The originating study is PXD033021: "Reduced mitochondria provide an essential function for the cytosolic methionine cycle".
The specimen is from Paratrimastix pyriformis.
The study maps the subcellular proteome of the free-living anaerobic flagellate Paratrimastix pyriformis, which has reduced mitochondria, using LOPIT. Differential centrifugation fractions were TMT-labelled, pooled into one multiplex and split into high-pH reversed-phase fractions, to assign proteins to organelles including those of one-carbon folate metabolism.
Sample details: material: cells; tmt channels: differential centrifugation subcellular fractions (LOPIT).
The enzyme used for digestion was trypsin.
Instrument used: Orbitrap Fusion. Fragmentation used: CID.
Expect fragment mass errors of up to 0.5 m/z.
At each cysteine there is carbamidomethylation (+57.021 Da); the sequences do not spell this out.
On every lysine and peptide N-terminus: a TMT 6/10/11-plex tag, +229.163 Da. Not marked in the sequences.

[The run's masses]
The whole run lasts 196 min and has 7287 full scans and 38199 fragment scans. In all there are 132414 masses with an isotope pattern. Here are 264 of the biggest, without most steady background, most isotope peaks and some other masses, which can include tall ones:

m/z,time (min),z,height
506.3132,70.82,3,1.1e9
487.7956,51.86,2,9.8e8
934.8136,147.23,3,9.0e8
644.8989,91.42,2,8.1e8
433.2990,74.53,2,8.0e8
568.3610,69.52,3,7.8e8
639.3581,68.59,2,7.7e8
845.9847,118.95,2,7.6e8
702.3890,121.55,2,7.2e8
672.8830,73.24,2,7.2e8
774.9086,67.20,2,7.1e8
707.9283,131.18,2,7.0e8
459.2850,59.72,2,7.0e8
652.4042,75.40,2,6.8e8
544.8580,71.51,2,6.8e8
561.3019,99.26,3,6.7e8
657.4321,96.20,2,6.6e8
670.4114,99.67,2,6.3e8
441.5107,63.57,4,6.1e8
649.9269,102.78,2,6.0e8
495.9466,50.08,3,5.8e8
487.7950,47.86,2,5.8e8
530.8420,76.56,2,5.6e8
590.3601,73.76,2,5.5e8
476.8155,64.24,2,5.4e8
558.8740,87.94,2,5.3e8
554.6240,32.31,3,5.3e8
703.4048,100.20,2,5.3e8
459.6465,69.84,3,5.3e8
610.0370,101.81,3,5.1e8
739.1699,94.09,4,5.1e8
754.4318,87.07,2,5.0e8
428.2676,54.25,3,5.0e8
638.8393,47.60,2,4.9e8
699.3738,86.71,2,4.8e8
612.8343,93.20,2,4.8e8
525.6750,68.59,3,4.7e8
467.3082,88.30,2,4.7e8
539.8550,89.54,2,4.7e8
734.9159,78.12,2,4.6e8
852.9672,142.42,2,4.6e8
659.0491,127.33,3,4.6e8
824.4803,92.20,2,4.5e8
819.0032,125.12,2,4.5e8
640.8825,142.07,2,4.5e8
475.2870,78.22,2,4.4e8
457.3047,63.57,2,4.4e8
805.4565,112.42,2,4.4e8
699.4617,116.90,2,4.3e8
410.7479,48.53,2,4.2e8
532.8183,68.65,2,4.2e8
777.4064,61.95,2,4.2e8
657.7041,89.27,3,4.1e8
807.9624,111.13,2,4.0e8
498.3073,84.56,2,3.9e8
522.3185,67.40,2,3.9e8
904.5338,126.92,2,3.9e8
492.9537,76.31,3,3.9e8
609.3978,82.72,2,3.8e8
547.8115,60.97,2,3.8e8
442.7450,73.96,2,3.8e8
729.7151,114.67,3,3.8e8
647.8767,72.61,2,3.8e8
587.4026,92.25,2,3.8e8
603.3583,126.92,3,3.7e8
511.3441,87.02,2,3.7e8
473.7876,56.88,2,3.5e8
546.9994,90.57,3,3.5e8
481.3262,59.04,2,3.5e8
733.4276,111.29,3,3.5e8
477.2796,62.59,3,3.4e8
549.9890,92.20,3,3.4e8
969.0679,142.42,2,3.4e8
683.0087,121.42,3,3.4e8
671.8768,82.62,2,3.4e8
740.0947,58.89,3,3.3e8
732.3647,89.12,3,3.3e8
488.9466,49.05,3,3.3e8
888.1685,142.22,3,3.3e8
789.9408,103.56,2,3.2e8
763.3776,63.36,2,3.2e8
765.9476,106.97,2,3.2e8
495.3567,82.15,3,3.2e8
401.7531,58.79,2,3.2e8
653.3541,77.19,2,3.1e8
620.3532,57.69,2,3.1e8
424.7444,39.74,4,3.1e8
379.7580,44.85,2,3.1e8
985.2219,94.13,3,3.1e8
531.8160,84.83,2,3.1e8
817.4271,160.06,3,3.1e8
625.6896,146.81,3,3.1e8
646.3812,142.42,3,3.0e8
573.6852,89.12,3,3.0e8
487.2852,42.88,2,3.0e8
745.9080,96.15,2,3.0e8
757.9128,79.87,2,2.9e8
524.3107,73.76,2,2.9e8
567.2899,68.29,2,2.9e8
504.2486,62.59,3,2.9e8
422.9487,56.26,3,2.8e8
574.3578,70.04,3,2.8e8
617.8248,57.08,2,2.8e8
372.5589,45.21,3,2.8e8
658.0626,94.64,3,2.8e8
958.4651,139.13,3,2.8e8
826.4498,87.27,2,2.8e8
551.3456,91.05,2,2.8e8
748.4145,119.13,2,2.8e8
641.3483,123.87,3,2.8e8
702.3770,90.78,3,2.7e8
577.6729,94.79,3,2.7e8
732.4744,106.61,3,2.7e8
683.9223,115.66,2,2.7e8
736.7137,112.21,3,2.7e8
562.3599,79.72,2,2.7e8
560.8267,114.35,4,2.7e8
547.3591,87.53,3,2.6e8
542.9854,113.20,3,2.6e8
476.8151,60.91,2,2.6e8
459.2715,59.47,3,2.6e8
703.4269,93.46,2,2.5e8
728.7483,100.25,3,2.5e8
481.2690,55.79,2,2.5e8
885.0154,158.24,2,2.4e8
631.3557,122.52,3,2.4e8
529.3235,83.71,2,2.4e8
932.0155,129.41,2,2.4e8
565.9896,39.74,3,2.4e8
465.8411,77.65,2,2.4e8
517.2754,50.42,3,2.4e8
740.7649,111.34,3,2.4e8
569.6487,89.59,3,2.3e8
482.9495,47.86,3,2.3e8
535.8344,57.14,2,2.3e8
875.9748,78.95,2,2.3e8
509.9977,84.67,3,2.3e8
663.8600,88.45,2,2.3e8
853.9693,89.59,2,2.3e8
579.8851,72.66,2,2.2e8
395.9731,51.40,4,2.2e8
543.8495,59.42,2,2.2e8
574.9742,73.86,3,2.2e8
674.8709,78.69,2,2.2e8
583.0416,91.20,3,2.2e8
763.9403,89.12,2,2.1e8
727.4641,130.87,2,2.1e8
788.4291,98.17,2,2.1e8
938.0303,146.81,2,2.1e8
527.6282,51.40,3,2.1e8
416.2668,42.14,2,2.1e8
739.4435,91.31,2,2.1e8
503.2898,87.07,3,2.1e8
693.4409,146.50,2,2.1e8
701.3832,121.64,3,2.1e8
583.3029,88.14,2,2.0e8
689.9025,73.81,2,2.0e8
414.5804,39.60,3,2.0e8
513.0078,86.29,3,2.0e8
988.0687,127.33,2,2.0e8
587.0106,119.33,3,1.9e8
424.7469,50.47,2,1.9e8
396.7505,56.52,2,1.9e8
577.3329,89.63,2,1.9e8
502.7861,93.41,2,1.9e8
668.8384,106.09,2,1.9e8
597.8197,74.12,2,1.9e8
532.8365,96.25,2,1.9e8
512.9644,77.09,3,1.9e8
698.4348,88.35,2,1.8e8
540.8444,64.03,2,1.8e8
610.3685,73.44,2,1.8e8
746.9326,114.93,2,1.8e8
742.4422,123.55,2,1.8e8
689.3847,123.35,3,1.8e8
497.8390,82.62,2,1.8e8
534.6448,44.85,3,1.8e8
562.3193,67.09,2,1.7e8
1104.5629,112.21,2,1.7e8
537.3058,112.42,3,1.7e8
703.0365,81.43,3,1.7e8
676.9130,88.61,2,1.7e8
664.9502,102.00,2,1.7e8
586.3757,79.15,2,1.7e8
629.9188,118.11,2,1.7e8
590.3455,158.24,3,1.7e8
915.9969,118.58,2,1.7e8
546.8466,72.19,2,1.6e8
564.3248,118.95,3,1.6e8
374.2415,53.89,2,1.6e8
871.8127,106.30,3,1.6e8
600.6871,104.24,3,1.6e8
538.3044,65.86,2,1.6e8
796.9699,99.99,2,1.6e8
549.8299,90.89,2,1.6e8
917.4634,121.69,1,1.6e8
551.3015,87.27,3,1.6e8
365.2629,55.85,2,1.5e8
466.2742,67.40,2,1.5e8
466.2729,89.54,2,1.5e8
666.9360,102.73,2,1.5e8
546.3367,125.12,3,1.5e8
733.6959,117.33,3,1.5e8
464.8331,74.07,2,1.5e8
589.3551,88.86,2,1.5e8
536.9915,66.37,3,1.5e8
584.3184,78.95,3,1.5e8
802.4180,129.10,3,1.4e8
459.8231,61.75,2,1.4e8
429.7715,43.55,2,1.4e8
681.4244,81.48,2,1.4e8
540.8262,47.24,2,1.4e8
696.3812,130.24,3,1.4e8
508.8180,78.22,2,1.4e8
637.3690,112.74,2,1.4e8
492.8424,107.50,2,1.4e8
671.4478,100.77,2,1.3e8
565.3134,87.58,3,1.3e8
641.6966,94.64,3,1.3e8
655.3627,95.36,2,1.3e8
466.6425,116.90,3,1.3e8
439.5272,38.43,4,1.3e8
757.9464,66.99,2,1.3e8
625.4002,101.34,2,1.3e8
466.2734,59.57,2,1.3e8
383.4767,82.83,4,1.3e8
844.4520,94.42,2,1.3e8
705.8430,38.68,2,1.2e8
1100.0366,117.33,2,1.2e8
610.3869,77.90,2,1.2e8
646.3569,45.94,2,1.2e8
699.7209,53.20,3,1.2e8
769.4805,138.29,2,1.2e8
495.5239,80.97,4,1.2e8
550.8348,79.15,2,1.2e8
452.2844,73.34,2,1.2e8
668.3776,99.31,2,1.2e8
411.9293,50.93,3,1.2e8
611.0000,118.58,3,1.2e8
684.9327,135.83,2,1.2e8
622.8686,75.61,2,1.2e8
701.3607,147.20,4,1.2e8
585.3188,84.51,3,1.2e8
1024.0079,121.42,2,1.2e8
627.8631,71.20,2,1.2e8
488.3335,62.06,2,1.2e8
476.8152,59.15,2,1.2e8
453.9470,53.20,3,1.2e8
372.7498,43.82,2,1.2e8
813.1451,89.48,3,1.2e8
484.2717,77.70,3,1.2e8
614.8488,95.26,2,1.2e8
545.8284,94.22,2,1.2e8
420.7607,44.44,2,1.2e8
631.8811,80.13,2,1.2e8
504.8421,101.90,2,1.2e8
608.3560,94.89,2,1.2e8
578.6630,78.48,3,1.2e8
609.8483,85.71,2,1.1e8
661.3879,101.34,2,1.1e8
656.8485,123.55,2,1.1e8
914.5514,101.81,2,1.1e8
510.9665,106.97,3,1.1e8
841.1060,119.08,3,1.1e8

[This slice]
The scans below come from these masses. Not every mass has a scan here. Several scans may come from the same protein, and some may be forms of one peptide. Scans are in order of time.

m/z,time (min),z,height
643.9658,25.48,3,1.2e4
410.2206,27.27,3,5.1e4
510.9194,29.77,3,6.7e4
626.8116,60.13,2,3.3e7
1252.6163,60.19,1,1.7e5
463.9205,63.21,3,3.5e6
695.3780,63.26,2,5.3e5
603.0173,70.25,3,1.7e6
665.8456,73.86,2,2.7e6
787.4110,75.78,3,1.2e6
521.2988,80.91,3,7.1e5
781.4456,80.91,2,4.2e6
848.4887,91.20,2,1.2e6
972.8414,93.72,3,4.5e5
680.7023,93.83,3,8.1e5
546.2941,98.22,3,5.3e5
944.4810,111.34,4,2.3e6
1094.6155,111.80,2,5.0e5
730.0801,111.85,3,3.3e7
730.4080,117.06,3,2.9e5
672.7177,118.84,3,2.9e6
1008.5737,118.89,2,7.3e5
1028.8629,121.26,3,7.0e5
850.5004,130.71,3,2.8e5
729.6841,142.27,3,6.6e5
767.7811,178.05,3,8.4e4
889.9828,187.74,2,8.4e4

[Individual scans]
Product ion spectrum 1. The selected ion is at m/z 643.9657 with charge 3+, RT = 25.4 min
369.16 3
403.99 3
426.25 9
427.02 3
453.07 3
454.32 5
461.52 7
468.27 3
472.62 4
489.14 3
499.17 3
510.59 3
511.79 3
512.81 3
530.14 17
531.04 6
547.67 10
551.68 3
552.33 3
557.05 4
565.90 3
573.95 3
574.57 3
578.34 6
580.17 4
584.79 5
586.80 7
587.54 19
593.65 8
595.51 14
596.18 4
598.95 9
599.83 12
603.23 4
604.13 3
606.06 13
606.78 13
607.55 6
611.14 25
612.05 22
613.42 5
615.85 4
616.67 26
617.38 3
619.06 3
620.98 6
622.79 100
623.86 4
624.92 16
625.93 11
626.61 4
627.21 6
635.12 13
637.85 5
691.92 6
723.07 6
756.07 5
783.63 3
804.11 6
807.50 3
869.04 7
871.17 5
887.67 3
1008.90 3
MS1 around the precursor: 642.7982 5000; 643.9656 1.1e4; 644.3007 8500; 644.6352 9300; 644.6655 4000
Sequence: QQHNNAHDGM[Oxidation]TFER
Conf.: 95%
Next best: none in contention
From: Methyltransferase type 11 domain-containing protein (PAPYR_1754, A0ABQ8UU93)
Interpreted peaks: b5 2+ 426.25, b7 2+ 530.14, y4 552.33, a3 595.51, b9 2+ 616.67

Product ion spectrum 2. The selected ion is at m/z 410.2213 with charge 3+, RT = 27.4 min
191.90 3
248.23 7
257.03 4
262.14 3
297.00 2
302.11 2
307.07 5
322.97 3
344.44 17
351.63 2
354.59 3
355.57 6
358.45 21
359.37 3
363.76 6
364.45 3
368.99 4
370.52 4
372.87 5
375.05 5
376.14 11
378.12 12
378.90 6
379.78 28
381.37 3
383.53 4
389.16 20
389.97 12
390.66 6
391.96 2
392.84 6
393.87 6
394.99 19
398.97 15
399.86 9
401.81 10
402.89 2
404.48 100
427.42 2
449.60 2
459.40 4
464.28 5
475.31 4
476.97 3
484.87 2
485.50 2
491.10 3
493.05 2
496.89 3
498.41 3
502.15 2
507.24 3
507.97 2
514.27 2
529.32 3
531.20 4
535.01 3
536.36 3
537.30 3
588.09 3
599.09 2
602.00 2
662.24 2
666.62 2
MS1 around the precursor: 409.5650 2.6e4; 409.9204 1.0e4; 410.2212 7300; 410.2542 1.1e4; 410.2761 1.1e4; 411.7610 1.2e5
Sequence: QTEELHSR
Conf.: 45%
Next best: something else, probability 55%
From: DUF4200 domain-containing protein (PAPYR_6541, A0ABQ8UI51), if the peptide is right
Interpreted peaks: y2 262.14, y3 398.97, precursor-H2O 3+ 404.48, b2 459.40

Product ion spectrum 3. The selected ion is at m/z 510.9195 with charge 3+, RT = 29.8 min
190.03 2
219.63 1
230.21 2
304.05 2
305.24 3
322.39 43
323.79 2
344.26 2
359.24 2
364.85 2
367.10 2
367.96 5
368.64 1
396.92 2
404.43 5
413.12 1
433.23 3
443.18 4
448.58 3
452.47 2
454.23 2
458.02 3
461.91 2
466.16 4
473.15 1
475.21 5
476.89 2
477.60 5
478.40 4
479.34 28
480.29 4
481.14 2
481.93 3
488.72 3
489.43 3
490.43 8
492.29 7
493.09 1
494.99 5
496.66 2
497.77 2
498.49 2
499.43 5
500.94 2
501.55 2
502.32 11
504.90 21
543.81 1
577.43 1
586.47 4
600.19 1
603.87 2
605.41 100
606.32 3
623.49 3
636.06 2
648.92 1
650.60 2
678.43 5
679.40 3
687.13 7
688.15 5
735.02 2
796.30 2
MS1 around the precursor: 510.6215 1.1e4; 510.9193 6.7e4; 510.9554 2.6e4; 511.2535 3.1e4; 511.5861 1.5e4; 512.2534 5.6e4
Sequence: no peptide assigned

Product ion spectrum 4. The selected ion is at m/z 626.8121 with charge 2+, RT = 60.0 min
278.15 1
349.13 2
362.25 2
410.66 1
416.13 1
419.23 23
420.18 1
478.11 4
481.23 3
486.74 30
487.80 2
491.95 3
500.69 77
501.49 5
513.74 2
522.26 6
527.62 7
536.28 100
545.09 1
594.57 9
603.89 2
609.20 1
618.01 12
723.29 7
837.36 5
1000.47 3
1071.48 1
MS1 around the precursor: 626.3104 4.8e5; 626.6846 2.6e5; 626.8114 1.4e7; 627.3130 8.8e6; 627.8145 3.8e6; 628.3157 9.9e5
Sequence: NHLENYAY
Conf.: 99%
Next best: none in contention
From: Heat shock cognate 70 kDa protein (PAPYR_3570, A0ABQ8ULX2)
Interpreted peaks: b4 2+ 362.25, y3 416.13, b5 2+ 419.23, b2 481.23, b6 2+ 500.69, b7 2+ 536.28, precursor-H2O 2+ 618.01, b4 723.29, b5 837.36, b6 1000.47, b7 1071.48

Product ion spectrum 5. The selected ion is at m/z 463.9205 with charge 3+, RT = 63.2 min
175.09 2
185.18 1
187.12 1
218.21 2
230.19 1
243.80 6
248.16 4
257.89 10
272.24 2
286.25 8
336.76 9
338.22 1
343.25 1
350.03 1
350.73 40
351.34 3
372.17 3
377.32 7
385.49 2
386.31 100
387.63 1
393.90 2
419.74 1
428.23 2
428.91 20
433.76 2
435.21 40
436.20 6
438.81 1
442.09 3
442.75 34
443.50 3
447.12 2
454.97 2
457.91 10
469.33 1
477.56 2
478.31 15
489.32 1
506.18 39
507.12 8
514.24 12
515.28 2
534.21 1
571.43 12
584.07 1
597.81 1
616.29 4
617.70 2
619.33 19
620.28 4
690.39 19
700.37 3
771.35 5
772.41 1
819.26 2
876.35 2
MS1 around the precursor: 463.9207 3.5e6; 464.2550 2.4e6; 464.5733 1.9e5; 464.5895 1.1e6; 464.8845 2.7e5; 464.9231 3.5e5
Sequence: FHGEALAPYR
Conf.: 99%
Next best: none in contention
From: Uncharacterized protein (PAPYR_3381, A0ABQ8UQP6)
Interpreted peaks: y3 2+ 218.21, b2 2+ 257.89, b3 2+ 286.25, b4 2+ 350.73, b5 2+ 386.31, b6-H2O 2+ 433.76, y3 435.21, y3 M+1 436.20, b6 2+ 442.75, precursor-H2O 3+ 457.91, b7 2+ 478.31, y4 506.18, y4 M+1 507.12, b2 514.24, b2 M+1 515.28, b3 571.43, y5 619.33, y5 M+1 620.28, y6 690.39, b4 700.37, b5 771.35, b5 M+1 772.41, y8 876.35

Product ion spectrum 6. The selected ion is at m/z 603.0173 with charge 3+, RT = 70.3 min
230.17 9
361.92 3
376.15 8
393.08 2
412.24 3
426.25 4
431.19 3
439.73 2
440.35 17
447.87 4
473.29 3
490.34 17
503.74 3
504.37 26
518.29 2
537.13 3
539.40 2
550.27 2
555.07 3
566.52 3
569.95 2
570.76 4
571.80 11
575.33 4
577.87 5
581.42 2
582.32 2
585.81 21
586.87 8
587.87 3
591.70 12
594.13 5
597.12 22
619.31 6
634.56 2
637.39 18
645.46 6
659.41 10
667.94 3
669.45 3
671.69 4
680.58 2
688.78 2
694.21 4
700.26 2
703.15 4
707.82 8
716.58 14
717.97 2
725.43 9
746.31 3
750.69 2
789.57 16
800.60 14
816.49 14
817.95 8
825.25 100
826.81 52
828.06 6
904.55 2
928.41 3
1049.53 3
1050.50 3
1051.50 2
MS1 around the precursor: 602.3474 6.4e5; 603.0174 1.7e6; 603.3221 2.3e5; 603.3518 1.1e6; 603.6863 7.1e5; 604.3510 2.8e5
Sequence: YKEQYFNK
Conf.: 99%
Next best: none in contention
From: Cation/H+ exchanger protein 1 (PAPYR_9702, A0ABQ8U7P9)
Interpreted peaks: b3 2+ 440.35, y2-NH3 473.29, y2 490.34, b4 2+ 504.37, b5 2+ 585.81, precursor-H2O 3+ 597.12, y3 637.39, b6 2+ 659.41, b7 2+ 716.58, b2 750.69, y4 800.60, y5 928.41

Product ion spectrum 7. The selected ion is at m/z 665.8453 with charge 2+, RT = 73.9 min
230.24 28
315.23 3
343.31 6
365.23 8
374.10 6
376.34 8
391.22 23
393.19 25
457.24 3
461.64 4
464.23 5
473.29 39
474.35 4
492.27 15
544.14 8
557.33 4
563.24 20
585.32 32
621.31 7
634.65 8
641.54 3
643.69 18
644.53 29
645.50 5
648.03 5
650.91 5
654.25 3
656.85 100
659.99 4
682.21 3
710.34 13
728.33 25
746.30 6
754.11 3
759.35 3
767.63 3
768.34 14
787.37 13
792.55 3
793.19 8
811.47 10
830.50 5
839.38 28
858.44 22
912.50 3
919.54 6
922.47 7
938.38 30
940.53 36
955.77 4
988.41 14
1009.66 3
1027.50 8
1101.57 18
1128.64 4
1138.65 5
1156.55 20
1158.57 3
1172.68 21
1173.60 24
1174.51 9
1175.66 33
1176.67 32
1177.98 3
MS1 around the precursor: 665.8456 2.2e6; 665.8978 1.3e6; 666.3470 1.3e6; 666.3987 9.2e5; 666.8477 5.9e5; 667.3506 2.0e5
Sequence: YVAFTESER
Conf.: 99%
Next best: none in contention
From: Heat shock cognate 70 kDa protein (PAPYR_3570, A0ABQ8ULX2)
Interpreted peaks: a1 365.23, y3-NH3 374.10, y3 391.22, b1 393.19, a2 464.23, b2 492.27, b3 563.24, y5 621.31, precursor-H2O 2+ 656.85, b4 710.34, y6 768.34, b5 811.47, y7 839.38, a6 912.50, b6-H2O 922.47, y8 938.38, b6 940.53, b7 1027.50, a8 1128.64, b8-H2O 1138.65, b8 1156.55

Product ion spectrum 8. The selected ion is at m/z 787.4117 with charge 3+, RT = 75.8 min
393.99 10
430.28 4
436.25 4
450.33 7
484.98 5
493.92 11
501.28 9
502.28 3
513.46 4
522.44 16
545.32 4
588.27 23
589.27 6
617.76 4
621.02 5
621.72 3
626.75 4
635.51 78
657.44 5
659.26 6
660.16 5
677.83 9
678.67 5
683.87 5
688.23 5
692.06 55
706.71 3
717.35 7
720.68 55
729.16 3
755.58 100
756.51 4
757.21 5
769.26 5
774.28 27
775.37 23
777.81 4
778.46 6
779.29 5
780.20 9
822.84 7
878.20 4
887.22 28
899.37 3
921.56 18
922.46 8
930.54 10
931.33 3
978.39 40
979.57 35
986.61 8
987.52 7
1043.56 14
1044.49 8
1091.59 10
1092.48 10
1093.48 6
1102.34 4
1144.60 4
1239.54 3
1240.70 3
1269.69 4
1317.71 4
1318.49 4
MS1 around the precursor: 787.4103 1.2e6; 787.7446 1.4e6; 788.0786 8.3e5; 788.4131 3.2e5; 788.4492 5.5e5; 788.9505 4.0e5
Sequence: RGASANLSGPELGFGESPQTR
Conf.: 99%
Next best: none in contention
From: Cation/H+ exchanger protein 1 (PAPYR_9702, A0ABQ8U7P9)
Interpreted peaks: b6 2+ 393.99, b8 2+ 493.92, y4 501.28, y4 M+1 502.28, b9 2+ 522.44, y5 588.27, y5 M+1 589.27, b11 2+ 635.51, y12 2+ 659.26, b12 2+ 692.06, y6 717.35, b13 2+ 720.68, y7 774.28, b16 2+ 887.22, b7 899.37, y8 or b17-H2O 2+ 921.56, b17 2+ 930.54, y9 978.39, b8 986.61, b9 1043.56, b9 M+1 1044.49, y10 1091.59, b11 1269.69, y12 1317.71

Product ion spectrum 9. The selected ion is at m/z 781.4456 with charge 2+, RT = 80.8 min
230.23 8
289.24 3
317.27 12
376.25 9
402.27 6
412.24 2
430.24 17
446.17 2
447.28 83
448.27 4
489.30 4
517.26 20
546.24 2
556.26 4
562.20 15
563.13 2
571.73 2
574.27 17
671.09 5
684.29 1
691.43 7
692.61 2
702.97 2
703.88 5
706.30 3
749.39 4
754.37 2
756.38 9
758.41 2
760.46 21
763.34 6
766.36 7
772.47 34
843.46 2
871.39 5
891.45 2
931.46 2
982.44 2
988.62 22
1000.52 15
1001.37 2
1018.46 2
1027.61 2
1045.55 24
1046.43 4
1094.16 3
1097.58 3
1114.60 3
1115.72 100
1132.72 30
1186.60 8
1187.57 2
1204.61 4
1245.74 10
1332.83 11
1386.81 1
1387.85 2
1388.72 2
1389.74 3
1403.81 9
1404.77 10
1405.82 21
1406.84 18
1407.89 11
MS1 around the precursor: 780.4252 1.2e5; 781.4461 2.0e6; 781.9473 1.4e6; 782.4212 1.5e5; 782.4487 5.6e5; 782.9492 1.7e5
Sequence: SLSGPLSEDAK
Conf.: 99%
Next best: none in contention
From: Uncharacterized protein (PAPYR_3381, A0ABQ8UQP6)
Interpreted peaks: a1 289.24, b1 317.27, y1 376.25, a2 402.27, b2-H2O 412.24, b2 430.24, y6 2+ 446.17, y2 447.28, y2 M+1 448.27, a3 489.30, b3 517.26, b4-H2O 556.26, y3 562.20, y3 M+1 563.13, b4 574.27, y4 691.43, y4 M+1 692.61, a6 756.38, y5-H2O 760.46, b6-H2O 766.36, precursor-H2O 2+ 772.47, b7 871.39, y6 891.45, b8-H2O 982.44, y7 988.62, b8 1000.52, b8 M+1 1001.37, y8-H2O 1027.61, y8 1045.55, y8 M+1 1046.43, b9-H2O 1097.58, y9-H2O 1114.60, b9 1115.72, y9 1132.72, b10 1186.60, b10 M+1 1187.57, y10 1245.74

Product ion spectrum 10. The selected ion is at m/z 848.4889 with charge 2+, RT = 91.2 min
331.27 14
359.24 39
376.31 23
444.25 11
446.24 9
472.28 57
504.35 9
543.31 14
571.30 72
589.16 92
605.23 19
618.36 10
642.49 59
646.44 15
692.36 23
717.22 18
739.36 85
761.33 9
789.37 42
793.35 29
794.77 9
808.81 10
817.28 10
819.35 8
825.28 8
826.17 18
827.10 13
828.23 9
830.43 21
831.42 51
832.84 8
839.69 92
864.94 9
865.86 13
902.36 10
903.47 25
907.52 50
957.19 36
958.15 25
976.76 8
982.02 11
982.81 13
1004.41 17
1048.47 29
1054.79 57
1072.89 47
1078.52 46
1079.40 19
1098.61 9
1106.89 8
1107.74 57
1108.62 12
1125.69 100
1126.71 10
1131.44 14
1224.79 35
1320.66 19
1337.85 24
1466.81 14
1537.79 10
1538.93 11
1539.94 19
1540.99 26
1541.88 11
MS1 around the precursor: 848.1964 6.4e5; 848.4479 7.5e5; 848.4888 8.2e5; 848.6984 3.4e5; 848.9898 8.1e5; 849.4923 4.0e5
Sequence: ELVAFNTSTQK
Conf.: 99%
Next best: none in contention
From: F-box domain-containing protein (PAPYR_1575, A0ABQ8UTY9)
Interpreted peaks: a1 331.27, b1 359.24, y1 376.31, a2 444.25, b2 472.28, y2 504.35, a3 543.31, b3 571.30, y3 605.23, b4 642.49, y4 692.36, b5 789.37, y5 793.35, precursor-H2O 2+ 839.69, b6 903.47, y6 907.52, a7 976.76, b7 1004.41, y7 1054.79, y8 1125.69, y8 M+1 1126.71, y9 1224.79, b10 1320.66, y10 1337.85

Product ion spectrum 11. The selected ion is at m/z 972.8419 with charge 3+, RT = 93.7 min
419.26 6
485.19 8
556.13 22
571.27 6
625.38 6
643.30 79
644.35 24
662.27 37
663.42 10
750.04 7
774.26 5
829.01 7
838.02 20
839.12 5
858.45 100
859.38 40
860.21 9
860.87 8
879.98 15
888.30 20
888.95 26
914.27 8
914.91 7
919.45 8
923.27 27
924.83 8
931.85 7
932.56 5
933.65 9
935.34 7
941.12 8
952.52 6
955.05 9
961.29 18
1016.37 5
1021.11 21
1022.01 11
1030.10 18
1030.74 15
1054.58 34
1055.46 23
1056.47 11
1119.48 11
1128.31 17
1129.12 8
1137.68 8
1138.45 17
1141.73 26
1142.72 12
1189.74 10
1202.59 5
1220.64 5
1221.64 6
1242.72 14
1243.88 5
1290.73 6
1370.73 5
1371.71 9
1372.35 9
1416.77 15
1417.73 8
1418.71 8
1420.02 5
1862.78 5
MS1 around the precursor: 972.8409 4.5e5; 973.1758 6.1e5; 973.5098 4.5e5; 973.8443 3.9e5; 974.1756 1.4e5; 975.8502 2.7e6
Sequence: SPAASPPPPSATQQQTSPVPVGGEMIR
Conf.: 99%
Next best: none in contention
From: Cation/H+ exchanger protein 1 (PAPYR_9702, A0ABQ8U7P9)
Interpreted peaks: y3 419.26, b3 485.19, b4 556.13, y11 2+ 571.27, b5-H2O 625.38, b5 643.30, b5 M+1 644.35, y6 662.27, y6 M+1 663.42, y14 2+ 750.04, b14 2+ 774.26, b15-H2O 2+ 829.01, b15 2+ 838.02, y8 858.45, y8 M+1 859.38, b16 2+ 888.95, b17-H2O 2+ 923.27, b17 2+ 931.85, b19-H2O 2+ 1021.11, b19 2+ 1030.10, y10 1054.58, y10 M+1 1055.46, b21 2+ 1128.31, y22 2+ 1137.68, y11 1141.73, y11 M+1 1142.72, b11 1189.74, y12 1242.72, y12 M+1 1243.88, b12 1290.73, y13 1370.73, b26 2+ 1371.71, b17 1862.78

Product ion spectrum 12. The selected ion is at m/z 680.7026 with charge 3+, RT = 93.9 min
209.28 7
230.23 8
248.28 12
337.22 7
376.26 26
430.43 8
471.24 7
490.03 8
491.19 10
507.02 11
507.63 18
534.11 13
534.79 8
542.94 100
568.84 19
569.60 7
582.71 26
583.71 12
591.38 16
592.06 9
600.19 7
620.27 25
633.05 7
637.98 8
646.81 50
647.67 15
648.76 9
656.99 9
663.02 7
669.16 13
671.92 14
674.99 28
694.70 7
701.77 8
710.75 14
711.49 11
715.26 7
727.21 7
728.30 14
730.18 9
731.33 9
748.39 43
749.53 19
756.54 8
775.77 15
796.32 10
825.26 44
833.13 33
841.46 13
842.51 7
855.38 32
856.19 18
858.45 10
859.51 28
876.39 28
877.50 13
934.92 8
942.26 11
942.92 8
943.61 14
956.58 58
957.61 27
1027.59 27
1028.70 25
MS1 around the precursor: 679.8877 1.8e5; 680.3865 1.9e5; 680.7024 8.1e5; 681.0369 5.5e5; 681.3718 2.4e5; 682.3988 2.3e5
Sequence: GALAWLDAHQQEDK
Conf.: 99%
Next best: none in contention
From: Heat shock cognate 70 kDa protein (PAPYR_3570, A0ABQ8ULX2)
Interpreted peaks: y1 376.26, b3 471.24, y2 491.19, y7 2+ 542.94, b9 2+ 582.71, y8-H2O 2+ 591.38, y8 2+ 600.19, y3 620.27, b10-H2O 2+ 637.98, b10 2+ 646.81, y9 2+ 656.99, precursor-H2O 3+ 674.99, b11-H2O 2+ 701.77, b11 2+ 710.75, b5 728.30, y4-NH3 731.33, y4 748.39, y4 M+1 749.53, b13 2+ 833.13, b6 841.46, b6 M+1 842.51, y5-H2O 858.45, y5 876.39, b7 956.58, b7 M+1 957.61, b8 1027.59

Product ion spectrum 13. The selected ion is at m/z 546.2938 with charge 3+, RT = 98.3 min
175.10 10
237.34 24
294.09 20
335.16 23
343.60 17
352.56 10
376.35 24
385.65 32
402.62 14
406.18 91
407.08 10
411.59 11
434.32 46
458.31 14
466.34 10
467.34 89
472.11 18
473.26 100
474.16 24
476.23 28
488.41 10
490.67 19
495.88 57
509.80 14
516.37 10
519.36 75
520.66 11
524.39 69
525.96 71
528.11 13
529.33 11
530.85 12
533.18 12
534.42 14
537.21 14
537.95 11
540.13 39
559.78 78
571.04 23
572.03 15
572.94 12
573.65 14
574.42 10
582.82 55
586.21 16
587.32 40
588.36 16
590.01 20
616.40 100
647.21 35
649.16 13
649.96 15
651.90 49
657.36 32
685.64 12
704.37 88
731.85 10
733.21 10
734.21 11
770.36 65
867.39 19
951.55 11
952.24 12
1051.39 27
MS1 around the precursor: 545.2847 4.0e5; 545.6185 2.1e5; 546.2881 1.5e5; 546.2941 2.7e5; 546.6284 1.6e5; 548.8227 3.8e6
Sequence: KVSCTNPGCR
Conf.: 40%
Next best: something else, probability 60%
From: TRAF-type domain-containing protein (PAPYR_7735, A0ABQ8UGU6), if the peptide is right
Interpreted peaks: y1 175.10, y2 335.16, y6 2+ 352.56, b4 2+ or y8-H2O 2+ 467.34, y4-NH3 472.11, y8 2+ 476.23, y9 2+ 525.96, b1 587.32, b1 M+1 588.36, b8 2+ 651.90, y6 704.37, b9 2+ 731.85, y8 951.55

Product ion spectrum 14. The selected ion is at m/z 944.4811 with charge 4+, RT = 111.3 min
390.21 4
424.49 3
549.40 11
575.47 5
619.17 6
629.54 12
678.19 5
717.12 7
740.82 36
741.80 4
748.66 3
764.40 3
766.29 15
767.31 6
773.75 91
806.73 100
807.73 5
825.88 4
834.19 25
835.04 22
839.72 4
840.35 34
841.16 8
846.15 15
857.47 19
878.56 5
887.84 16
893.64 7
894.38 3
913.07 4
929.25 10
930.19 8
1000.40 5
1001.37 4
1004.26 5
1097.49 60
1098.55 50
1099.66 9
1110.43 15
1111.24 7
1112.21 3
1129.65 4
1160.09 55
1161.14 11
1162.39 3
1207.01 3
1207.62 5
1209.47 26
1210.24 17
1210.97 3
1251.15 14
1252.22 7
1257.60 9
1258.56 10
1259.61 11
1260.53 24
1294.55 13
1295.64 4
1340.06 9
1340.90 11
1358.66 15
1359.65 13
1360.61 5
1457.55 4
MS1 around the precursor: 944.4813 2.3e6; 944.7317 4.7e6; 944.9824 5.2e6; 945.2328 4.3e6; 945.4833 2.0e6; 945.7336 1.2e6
Sequence: MKETAEAYLGRPVENAVVTCPAYFNDSQR
Conf.: 99%
Next best: none in contention
From: Heat shock cognate 70 kDa protein (PAPYR_3570, A0ABQ8ULX2)
Interpreted peaks: y3 390.21, b3 2+ 424.49, y9 2+ 549.40, y5 619.17, y10 2+ 629.54, b16 3+ 740.82, b9 2+ 748.66, y6 766.29, y6 M+1 767.31, b17 3+ 773.75, b18 3+ 806.73, b19 3+ 840.35, y7 929.25, y8 1000.40, y8 M+1 1001.37, y9 1097.49, y9 M+1 1098.55, b16 2+ 1110.43, b17 2+ 1160.09, b18 2+ 1209.47, b19-NH3 2+ or b19-H2O 2+ 1251.15, y10 1257.60, b19 2+ 1259.61, b20 2+ 1340.06, y11 1358.66, y11 M+1 1359.65, y12 1457.55

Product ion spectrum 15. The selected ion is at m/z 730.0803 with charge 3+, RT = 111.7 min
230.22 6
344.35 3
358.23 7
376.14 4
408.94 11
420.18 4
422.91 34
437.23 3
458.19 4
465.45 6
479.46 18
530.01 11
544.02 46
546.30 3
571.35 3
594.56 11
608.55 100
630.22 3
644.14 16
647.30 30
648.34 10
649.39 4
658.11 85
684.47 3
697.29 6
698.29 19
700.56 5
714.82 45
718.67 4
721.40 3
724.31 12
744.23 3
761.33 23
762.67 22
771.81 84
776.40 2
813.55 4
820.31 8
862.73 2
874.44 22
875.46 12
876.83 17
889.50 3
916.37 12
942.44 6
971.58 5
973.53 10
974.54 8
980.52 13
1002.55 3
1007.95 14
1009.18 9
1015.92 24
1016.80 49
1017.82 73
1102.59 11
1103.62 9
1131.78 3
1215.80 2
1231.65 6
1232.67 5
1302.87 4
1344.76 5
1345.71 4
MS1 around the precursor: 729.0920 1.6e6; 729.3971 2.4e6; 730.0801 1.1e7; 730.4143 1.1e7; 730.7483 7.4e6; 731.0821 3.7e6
Sequence: QKELEEVINPIMMR
Conf.: 99%
Next best: none in contention
From: Heat shock cognate 70 kDa protein (PAPYR_3570, A0ABQ8ULX2)
Interpreted peaks: b1 358.23, y3-NH3 420.18, b3 2+ 422.91, y3 437.23, b4 2+ 479.46, b5 2+ 544.02, b6 2+ 608.55, y5-NH3 630.22, y5 647.30, y5 M+1 648.34, b7 2+ 658.11, b2-NH3 698.29, b8 2+ 714.82, precursor-H2O 3+ 724.31, y6 761.33, b9-H2O 2+ 762.67, b9 2+ 771.81, y7 874.44, y7 M+1 875.46, b11 2+ 876.83, y13 2+ 916.37, y8 973.53, b13 2+ 1007.95, y9 1102.59, y9 M+1 1103.62, b6 1215.80, y10 1231.65, y10 M+1 1232.67, y11 1344.76, y11 M+1 1345.71

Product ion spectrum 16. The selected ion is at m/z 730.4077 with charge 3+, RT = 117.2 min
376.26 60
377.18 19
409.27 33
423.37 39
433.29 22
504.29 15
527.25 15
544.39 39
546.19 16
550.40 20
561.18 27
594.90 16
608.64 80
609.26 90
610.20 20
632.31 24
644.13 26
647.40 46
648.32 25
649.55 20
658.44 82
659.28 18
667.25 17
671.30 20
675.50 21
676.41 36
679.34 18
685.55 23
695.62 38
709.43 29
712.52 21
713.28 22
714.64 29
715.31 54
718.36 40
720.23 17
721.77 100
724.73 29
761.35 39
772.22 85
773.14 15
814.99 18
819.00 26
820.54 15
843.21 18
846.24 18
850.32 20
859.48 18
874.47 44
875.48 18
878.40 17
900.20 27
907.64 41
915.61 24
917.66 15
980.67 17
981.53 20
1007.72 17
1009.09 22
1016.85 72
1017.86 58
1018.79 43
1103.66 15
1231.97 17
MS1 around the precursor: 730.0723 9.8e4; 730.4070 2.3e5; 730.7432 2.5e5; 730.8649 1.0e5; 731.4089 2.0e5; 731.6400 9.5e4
Relative to scan 15, the neutral mass is about 0.98 Da heavier. Recurring here: that scan's b3 2+, b5 2+, b7 2+, b8 2+, b9 2+, y5, y6 and y7.
Sequence: Q[Deamidated]KELEEVINPIMMR
Conf.: 98%
Next best: none in contention
From: Heat shock cognate 70 kDa protein (PAPYR_3570, A0ABQ8ULX2)
Interpreted peaks: b3 2+ 423.37, b5 2+ 544.39, y4 550.40, y5 647.40, y5 M+1 648.32, b7 2+ 658.44, b8 2+ 715.31, precursor-H2O 3+ 724.73, y6 761.35, b9 2+ 772.22, b10 2+ 820.54, y7 874.47, y7 M+1 875.48

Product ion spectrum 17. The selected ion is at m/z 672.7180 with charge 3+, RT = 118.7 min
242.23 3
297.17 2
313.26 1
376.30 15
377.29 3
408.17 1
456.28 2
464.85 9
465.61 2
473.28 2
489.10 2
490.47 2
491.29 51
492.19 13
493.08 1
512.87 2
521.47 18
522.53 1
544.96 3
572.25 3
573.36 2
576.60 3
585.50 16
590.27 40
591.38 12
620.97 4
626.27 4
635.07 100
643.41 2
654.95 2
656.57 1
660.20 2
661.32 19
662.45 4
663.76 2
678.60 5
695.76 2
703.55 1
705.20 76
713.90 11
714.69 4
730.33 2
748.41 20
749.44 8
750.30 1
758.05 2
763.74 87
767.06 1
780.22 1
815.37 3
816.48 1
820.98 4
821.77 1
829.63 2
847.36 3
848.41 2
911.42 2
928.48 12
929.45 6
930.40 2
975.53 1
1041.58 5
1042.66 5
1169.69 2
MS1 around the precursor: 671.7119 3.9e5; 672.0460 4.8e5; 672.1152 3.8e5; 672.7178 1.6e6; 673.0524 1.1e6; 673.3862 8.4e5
Sequence: DIDANGILQVSAVDK
Conf.: 99%
Next best: none in contention
From: Heat shock cognate 70 kDa protein (PAPYR_3570, A0ABQ8ULX2)
Interpreted peaks: y1 376.30, y1 M+1 377.29, b7 2+ 464.85, y2-H2O 473.28, y2 491.29, y2 M+1 492.19, b8 2+ 521.47, y8 2+ 544.96, y3-H2O 572.25, b9 2+ 585.50, y3 590.27, y3 M+1 591.38, y10-H2O 2+ 620.97, b4-H2O 626.27, b10 2+ 635.07, y4-H2O 643.41, y4 661.32, y4 M+1 662.45, b12-H2O 2+ 705.20, y5 748.41, y5 M+1 749.44, b13 2+ 763.74, b6 815.37, b6 M+1 816.48, b14 2+ 820.98, y6 847.36, y6 M+1 848.41, b7 928.48, b7 M+1 929.45, y7 975.53, b8 1041.58, b9 1169.69

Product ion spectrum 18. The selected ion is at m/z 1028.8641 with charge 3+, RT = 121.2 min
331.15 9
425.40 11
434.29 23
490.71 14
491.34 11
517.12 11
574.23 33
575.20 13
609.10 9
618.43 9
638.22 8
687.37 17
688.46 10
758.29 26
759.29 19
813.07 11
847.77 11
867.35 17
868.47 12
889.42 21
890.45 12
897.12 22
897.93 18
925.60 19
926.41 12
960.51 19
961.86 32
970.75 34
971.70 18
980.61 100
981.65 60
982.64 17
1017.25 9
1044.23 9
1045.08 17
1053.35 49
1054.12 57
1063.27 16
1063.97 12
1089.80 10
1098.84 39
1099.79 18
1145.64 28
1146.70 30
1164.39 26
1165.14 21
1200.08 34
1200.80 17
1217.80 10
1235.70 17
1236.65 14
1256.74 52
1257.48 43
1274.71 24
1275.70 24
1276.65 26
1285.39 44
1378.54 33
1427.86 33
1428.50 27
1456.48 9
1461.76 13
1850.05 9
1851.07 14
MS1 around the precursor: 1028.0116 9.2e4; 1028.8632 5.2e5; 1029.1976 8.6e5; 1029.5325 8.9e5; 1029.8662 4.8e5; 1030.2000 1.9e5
Sequence: AHTVTQIPGTPYESVEGQAMALGWVGR
Conf.: 99%
Next best: none in contention
From: Uncharacterized protein (PAPYR_3381, A0ABQ8UQP6)
Interpreted peaks: y3 331.15, b6 2+ 434.29, b7 2+ 490.71, y4 517.12, y5 574.23, y5 M+1 575.20, b10 2+ 618.43, b4 or y12 2+ 638.22, y6 or y13 2+ 687.37, y7 758.29, b13 2+ 813.07, b6 867.35, b6 M+1 868.47, y8 889.42, y8 M+1 890.45, b15-H2O 2+ 897.12, y17 2+ 925.60, y9 960.51, b16 2+ 970.75, b7 980.61, b7 M+1 981.65, y20-H2O 2+ 1044.23, y20 2+ 1053.35, b18-H2O 2+ 1054.12, b18 2+ 1063.27, b19-H2O 2+ 1089.80, b19 2+ 1098.84, y11 1145.64, b20 2+ 1164.39, b21 2+ 1200.08, b10-H2O 1217.80, b10 1235.70, b10 M+1 1236.65, y12 1274.71, y12 M+1 1275.70, y17 1850.05

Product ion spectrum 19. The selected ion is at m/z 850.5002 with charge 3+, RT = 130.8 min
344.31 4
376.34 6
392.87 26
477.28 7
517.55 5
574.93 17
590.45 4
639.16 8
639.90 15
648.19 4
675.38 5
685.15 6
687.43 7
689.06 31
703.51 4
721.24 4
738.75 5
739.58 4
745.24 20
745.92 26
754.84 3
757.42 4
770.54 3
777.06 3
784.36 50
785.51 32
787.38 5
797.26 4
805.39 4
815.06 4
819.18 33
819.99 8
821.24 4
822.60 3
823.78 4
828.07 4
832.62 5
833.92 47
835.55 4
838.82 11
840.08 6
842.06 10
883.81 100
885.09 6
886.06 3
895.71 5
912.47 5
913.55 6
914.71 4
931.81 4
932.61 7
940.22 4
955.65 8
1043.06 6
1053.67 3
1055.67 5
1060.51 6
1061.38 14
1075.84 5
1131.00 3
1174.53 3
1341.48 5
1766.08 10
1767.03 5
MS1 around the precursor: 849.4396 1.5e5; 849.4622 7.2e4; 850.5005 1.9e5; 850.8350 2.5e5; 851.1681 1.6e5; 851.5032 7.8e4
Sequence: GLKFEDEVLFEPPLTK
Conf.: 99%
Next best: none in contention
From: Cation/H+ exchanger protein 1 (PAPYR_9702, A0ABQ8U7P9)
Interpreted peaks: y4 2+ 344.31, y1 376.34, y5 2+ 392.87, y2 477.28, b6 2+ 574.93, y3 590.45, y4 687.43, b8 2+ 689.06, b9 2+ 745.92, b3 757.42, y5 784.36, y5 M+1 785.51, b10 2+ 819.18, b11 2+ 883.81, y6 913.55, y6 M+1 914.71, y7 1060.51, y14 2+ 1075.84, b11 1766.08, b11 M+1 1767.03

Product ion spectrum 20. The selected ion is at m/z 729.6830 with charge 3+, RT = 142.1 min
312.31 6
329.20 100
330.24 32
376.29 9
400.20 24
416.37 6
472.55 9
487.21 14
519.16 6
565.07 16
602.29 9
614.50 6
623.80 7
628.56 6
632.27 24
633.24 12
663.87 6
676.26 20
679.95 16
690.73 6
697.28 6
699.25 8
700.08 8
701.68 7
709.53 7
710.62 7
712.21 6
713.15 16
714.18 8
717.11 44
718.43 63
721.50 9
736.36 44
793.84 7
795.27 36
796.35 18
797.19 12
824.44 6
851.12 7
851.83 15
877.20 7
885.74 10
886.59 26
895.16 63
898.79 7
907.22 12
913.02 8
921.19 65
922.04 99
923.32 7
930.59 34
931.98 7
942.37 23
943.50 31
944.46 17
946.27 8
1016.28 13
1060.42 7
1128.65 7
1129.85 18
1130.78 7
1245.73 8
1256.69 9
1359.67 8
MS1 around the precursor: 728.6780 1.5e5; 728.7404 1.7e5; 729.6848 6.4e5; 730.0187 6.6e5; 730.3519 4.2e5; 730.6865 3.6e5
Sequence: TGMLYFWDNIDDSAPGR
Conf.: 99%
Next best: none in contention
From: F-box domain-containing protein (PAPYR_1575, A0ABQ8UTY9)
Interpreted peaks: y3 329.20, y4 400.20, y9 2+ 472.55, y5 487.21, b3 519.16, y6 602.29, b4 632.27, b4 M+1 633.24, y7-H2O 699.25, y7-NH3 700.08, y7 717.11, b10 2+ 736.36, b5 795.27, b5 M+1 796.35, b12 2+ 851.12, b14-H2O 2+ 921.19, b6 942.37, b7 1128.65

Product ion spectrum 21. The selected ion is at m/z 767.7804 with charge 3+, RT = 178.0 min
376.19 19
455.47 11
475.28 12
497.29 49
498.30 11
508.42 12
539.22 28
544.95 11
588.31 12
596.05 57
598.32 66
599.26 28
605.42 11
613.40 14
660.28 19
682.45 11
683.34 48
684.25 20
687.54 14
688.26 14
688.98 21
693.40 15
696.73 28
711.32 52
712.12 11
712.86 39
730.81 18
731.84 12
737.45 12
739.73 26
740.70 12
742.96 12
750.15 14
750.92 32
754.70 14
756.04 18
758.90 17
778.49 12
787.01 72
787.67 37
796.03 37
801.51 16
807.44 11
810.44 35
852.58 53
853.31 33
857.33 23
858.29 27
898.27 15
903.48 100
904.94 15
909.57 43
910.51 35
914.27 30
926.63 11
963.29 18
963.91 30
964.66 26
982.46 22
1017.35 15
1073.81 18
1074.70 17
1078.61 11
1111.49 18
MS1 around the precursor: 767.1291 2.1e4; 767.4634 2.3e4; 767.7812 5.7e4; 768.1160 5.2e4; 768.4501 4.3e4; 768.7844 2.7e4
Sequence: VLGALPEPAIEGTLLTDLIH
Conf.: 90%
Next best: none in contention
From: Uncharacterized protein (PAPYR_3381, A0ABQ8UQP6)
Interpreted peaks: y4 497.29, y4 M+1 498.30, b10 2+ 596.05, y5 598.32, y5 M+1 599.26, b5 683.34, b5 M+1 684.25, b12 2+ 688.98, y6-H2O 693.40, y6 711.32, b13 2+ 739.73, b14-H2O 2+ 787.01, b14 2+ 796.03, b15 2+ 852.58, b16 2+ 903.48, b7 909.57, y9 982.46, b18 2+ 1017.35, b19 2+ 1073.81

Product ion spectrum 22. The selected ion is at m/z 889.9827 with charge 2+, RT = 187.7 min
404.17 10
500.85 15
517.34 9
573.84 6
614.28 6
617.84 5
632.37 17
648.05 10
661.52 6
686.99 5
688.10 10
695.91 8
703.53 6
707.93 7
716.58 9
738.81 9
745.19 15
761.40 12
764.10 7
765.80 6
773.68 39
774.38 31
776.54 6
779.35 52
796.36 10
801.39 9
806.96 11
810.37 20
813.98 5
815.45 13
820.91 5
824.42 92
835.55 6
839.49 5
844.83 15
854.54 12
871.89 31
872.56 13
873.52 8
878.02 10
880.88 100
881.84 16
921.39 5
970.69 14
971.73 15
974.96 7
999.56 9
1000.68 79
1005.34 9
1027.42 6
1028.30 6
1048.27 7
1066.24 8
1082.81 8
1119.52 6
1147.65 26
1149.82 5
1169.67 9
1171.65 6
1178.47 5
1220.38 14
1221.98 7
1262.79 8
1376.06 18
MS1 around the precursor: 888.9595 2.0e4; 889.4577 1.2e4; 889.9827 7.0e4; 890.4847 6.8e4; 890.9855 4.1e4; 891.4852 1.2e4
Sequence: GEMNILIFDLGGGTL
Conf.: 90%
Next best: none in contention
From: Heat shock cognate 70 kDa protein (PAPYR_3570, A0ABQ8ULX2)
Interpreted peaks: y5 404.17, y6 517.34, y7-H2O 614.28, y7 632.37, b4 661.52, y8-H2O 761.40, b5 774.38, y8 779.35, precursor-H2O 2+ 880.88, b7 1000.68, y10 1005.34, b8 1147.65, b9 1262.79

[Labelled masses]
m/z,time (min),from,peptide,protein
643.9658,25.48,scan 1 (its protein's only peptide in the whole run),QQHNNAHDGM[Oxidation]TFER,Methyltransferase type 11 domain-containing protein (A0ABQ8UU93) (rests on one peptide)
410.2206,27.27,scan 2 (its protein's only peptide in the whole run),QTEELHSR (only a guess),"DUF4200 domain-containing protein (A0ABQ8UI51), if the peptide is right (rests on one peptide)"
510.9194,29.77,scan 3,no label,-
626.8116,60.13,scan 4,NHLENYAY,Heat shock cognate 70 kDa protein (A0ABQ8ULX2)
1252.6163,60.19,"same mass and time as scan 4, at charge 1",NHLENYAY,Heat shock cognate 70 kDa protein (A0ABQ8ULX2)
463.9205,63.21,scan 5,FHGEALAPYR,Uncharacterized protein (A0ABQ8UQP6)
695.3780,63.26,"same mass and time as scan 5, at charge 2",FHGEALAPYR,Uncharacterized protein (A0ABQ8UQP6)
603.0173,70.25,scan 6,YKEQYFNK,Cation/H+ exchanger protein 1 (A0ABQ8U7P9)
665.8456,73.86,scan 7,YVAFTESER,Heat shock cognate 70 kDa protein (A0ABQ8ULX2)
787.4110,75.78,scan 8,RGASANLSGPELGFGESPQTR,Cation/H+ exchanger protein 1 (A0ABQ8U7P9)
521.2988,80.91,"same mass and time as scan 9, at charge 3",SLSGPLSEDAK,Uncharacterized protein (A0ABQ8UQP6)
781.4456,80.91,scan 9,SLSGPLSEDAK,Uncharacterized protein (A0ABQ8UQP6)
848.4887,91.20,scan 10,ELVAFNTSTQK,F-box domain-containing protein (A0ABQ8UTY9)
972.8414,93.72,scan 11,SPAASPPPPSATQQQTSPVPVGGEMIR,Cation/H+ exchanger protein 1 (A0ABQ8U7P9)
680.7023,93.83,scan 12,GALAWLDAHQQEDK,Heat shock cognate 70 kDa protein (A0ABQ8ULX2)
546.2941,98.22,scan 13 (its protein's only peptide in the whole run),KVSCTNPGCR (only a guess),"TRAF-type domain-containing protein (A0ABQ8UGU6), if the peptide is right (rests on one peptide)"
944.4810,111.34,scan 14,MKETAEAYLGRPVENAVVTCPAYFNDSQR,Heat shock cognate 70 kDa protein (A0ABQ8ULX2)
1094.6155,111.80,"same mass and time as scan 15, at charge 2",QKELEEVINPIMMR,Heat shock cognate 70 kDa protein (A0ABQ8ULX2)
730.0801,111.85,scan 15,QKELEEVINPIMMR,Heat shock cognate 70 kDa protein (A0ABQ8ULX2)
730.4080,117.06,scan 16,Q[Deamidated]KELEEVINPIMMR,Heat shock cognate 70 kDa protein (A0ABQ8ULX2)
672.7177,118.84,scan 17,DIDANGILQVSAVDK,Heat shock cognate 70 kDa protein (A0ABQ8ULX2)
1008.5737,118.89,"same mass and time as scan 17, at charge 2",DIDANGILQVSAVDK,Heat shock cognate 70 kDa protein (A0ABQ8ULX2)
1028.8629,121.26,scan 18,AHTVTQIPGTPYESVEGQAMALGWVGR,Uncharacterized protein (A0ABQ8UQP6)
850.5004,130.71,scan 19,GLKFEDEVLFEPPLTK,Cation/H+ exchanger protein 1 (A0ABQ8U7P9)
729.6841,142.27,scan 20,TGMLYFWDNIDDSAPGR,F-box domain-containing protein (A0ABQ8UTY9)
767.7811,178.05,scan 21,VLGALPEPAIEGTLLTDLIH,Uncharacterized protein (A0ABQ8UQP6)
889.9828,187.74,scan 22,GEMNILIFDLGGGTL,Heat shock cognate 70 kDa protein (A0ABQ8ULX2)

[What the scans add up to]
- Scans 4, 7, 12, 14, 15, 16, 17 and 22: 7 peptides of Heat shock cognate 70 kDa protein (PAPYR_3570, A0ABQ8ULX2). These scans cover residues 44-52, 131-159, 195-209, 483-497, 544-551, 580-593 and 600-613 of its 674 residues.
- Scans 5, 9, 18 and 21: 4 peptides of Uncharacterized protein (PAPYR_3381, A0ABQ8UQP6). These scans cover residues 153-179, 905-914, 1144-1154 and 1163-1182 of its 1272 residues.
- Scans 6, 8, 11 and 19: 4 peptides of Cation/H+ exchanger protein 1 (PAPYR_9702, A0ABQ8U7P9). These scans cover residues 57-72, 417-424 and 572-619 of its 1745 residues.
- Scans 10 and 20: 2 peptides of F-box domain-containing protein (PAPYR_1575, A0ABQ8UTY9). These scans cover residues 44-54 and 345-361 of its 376 residues.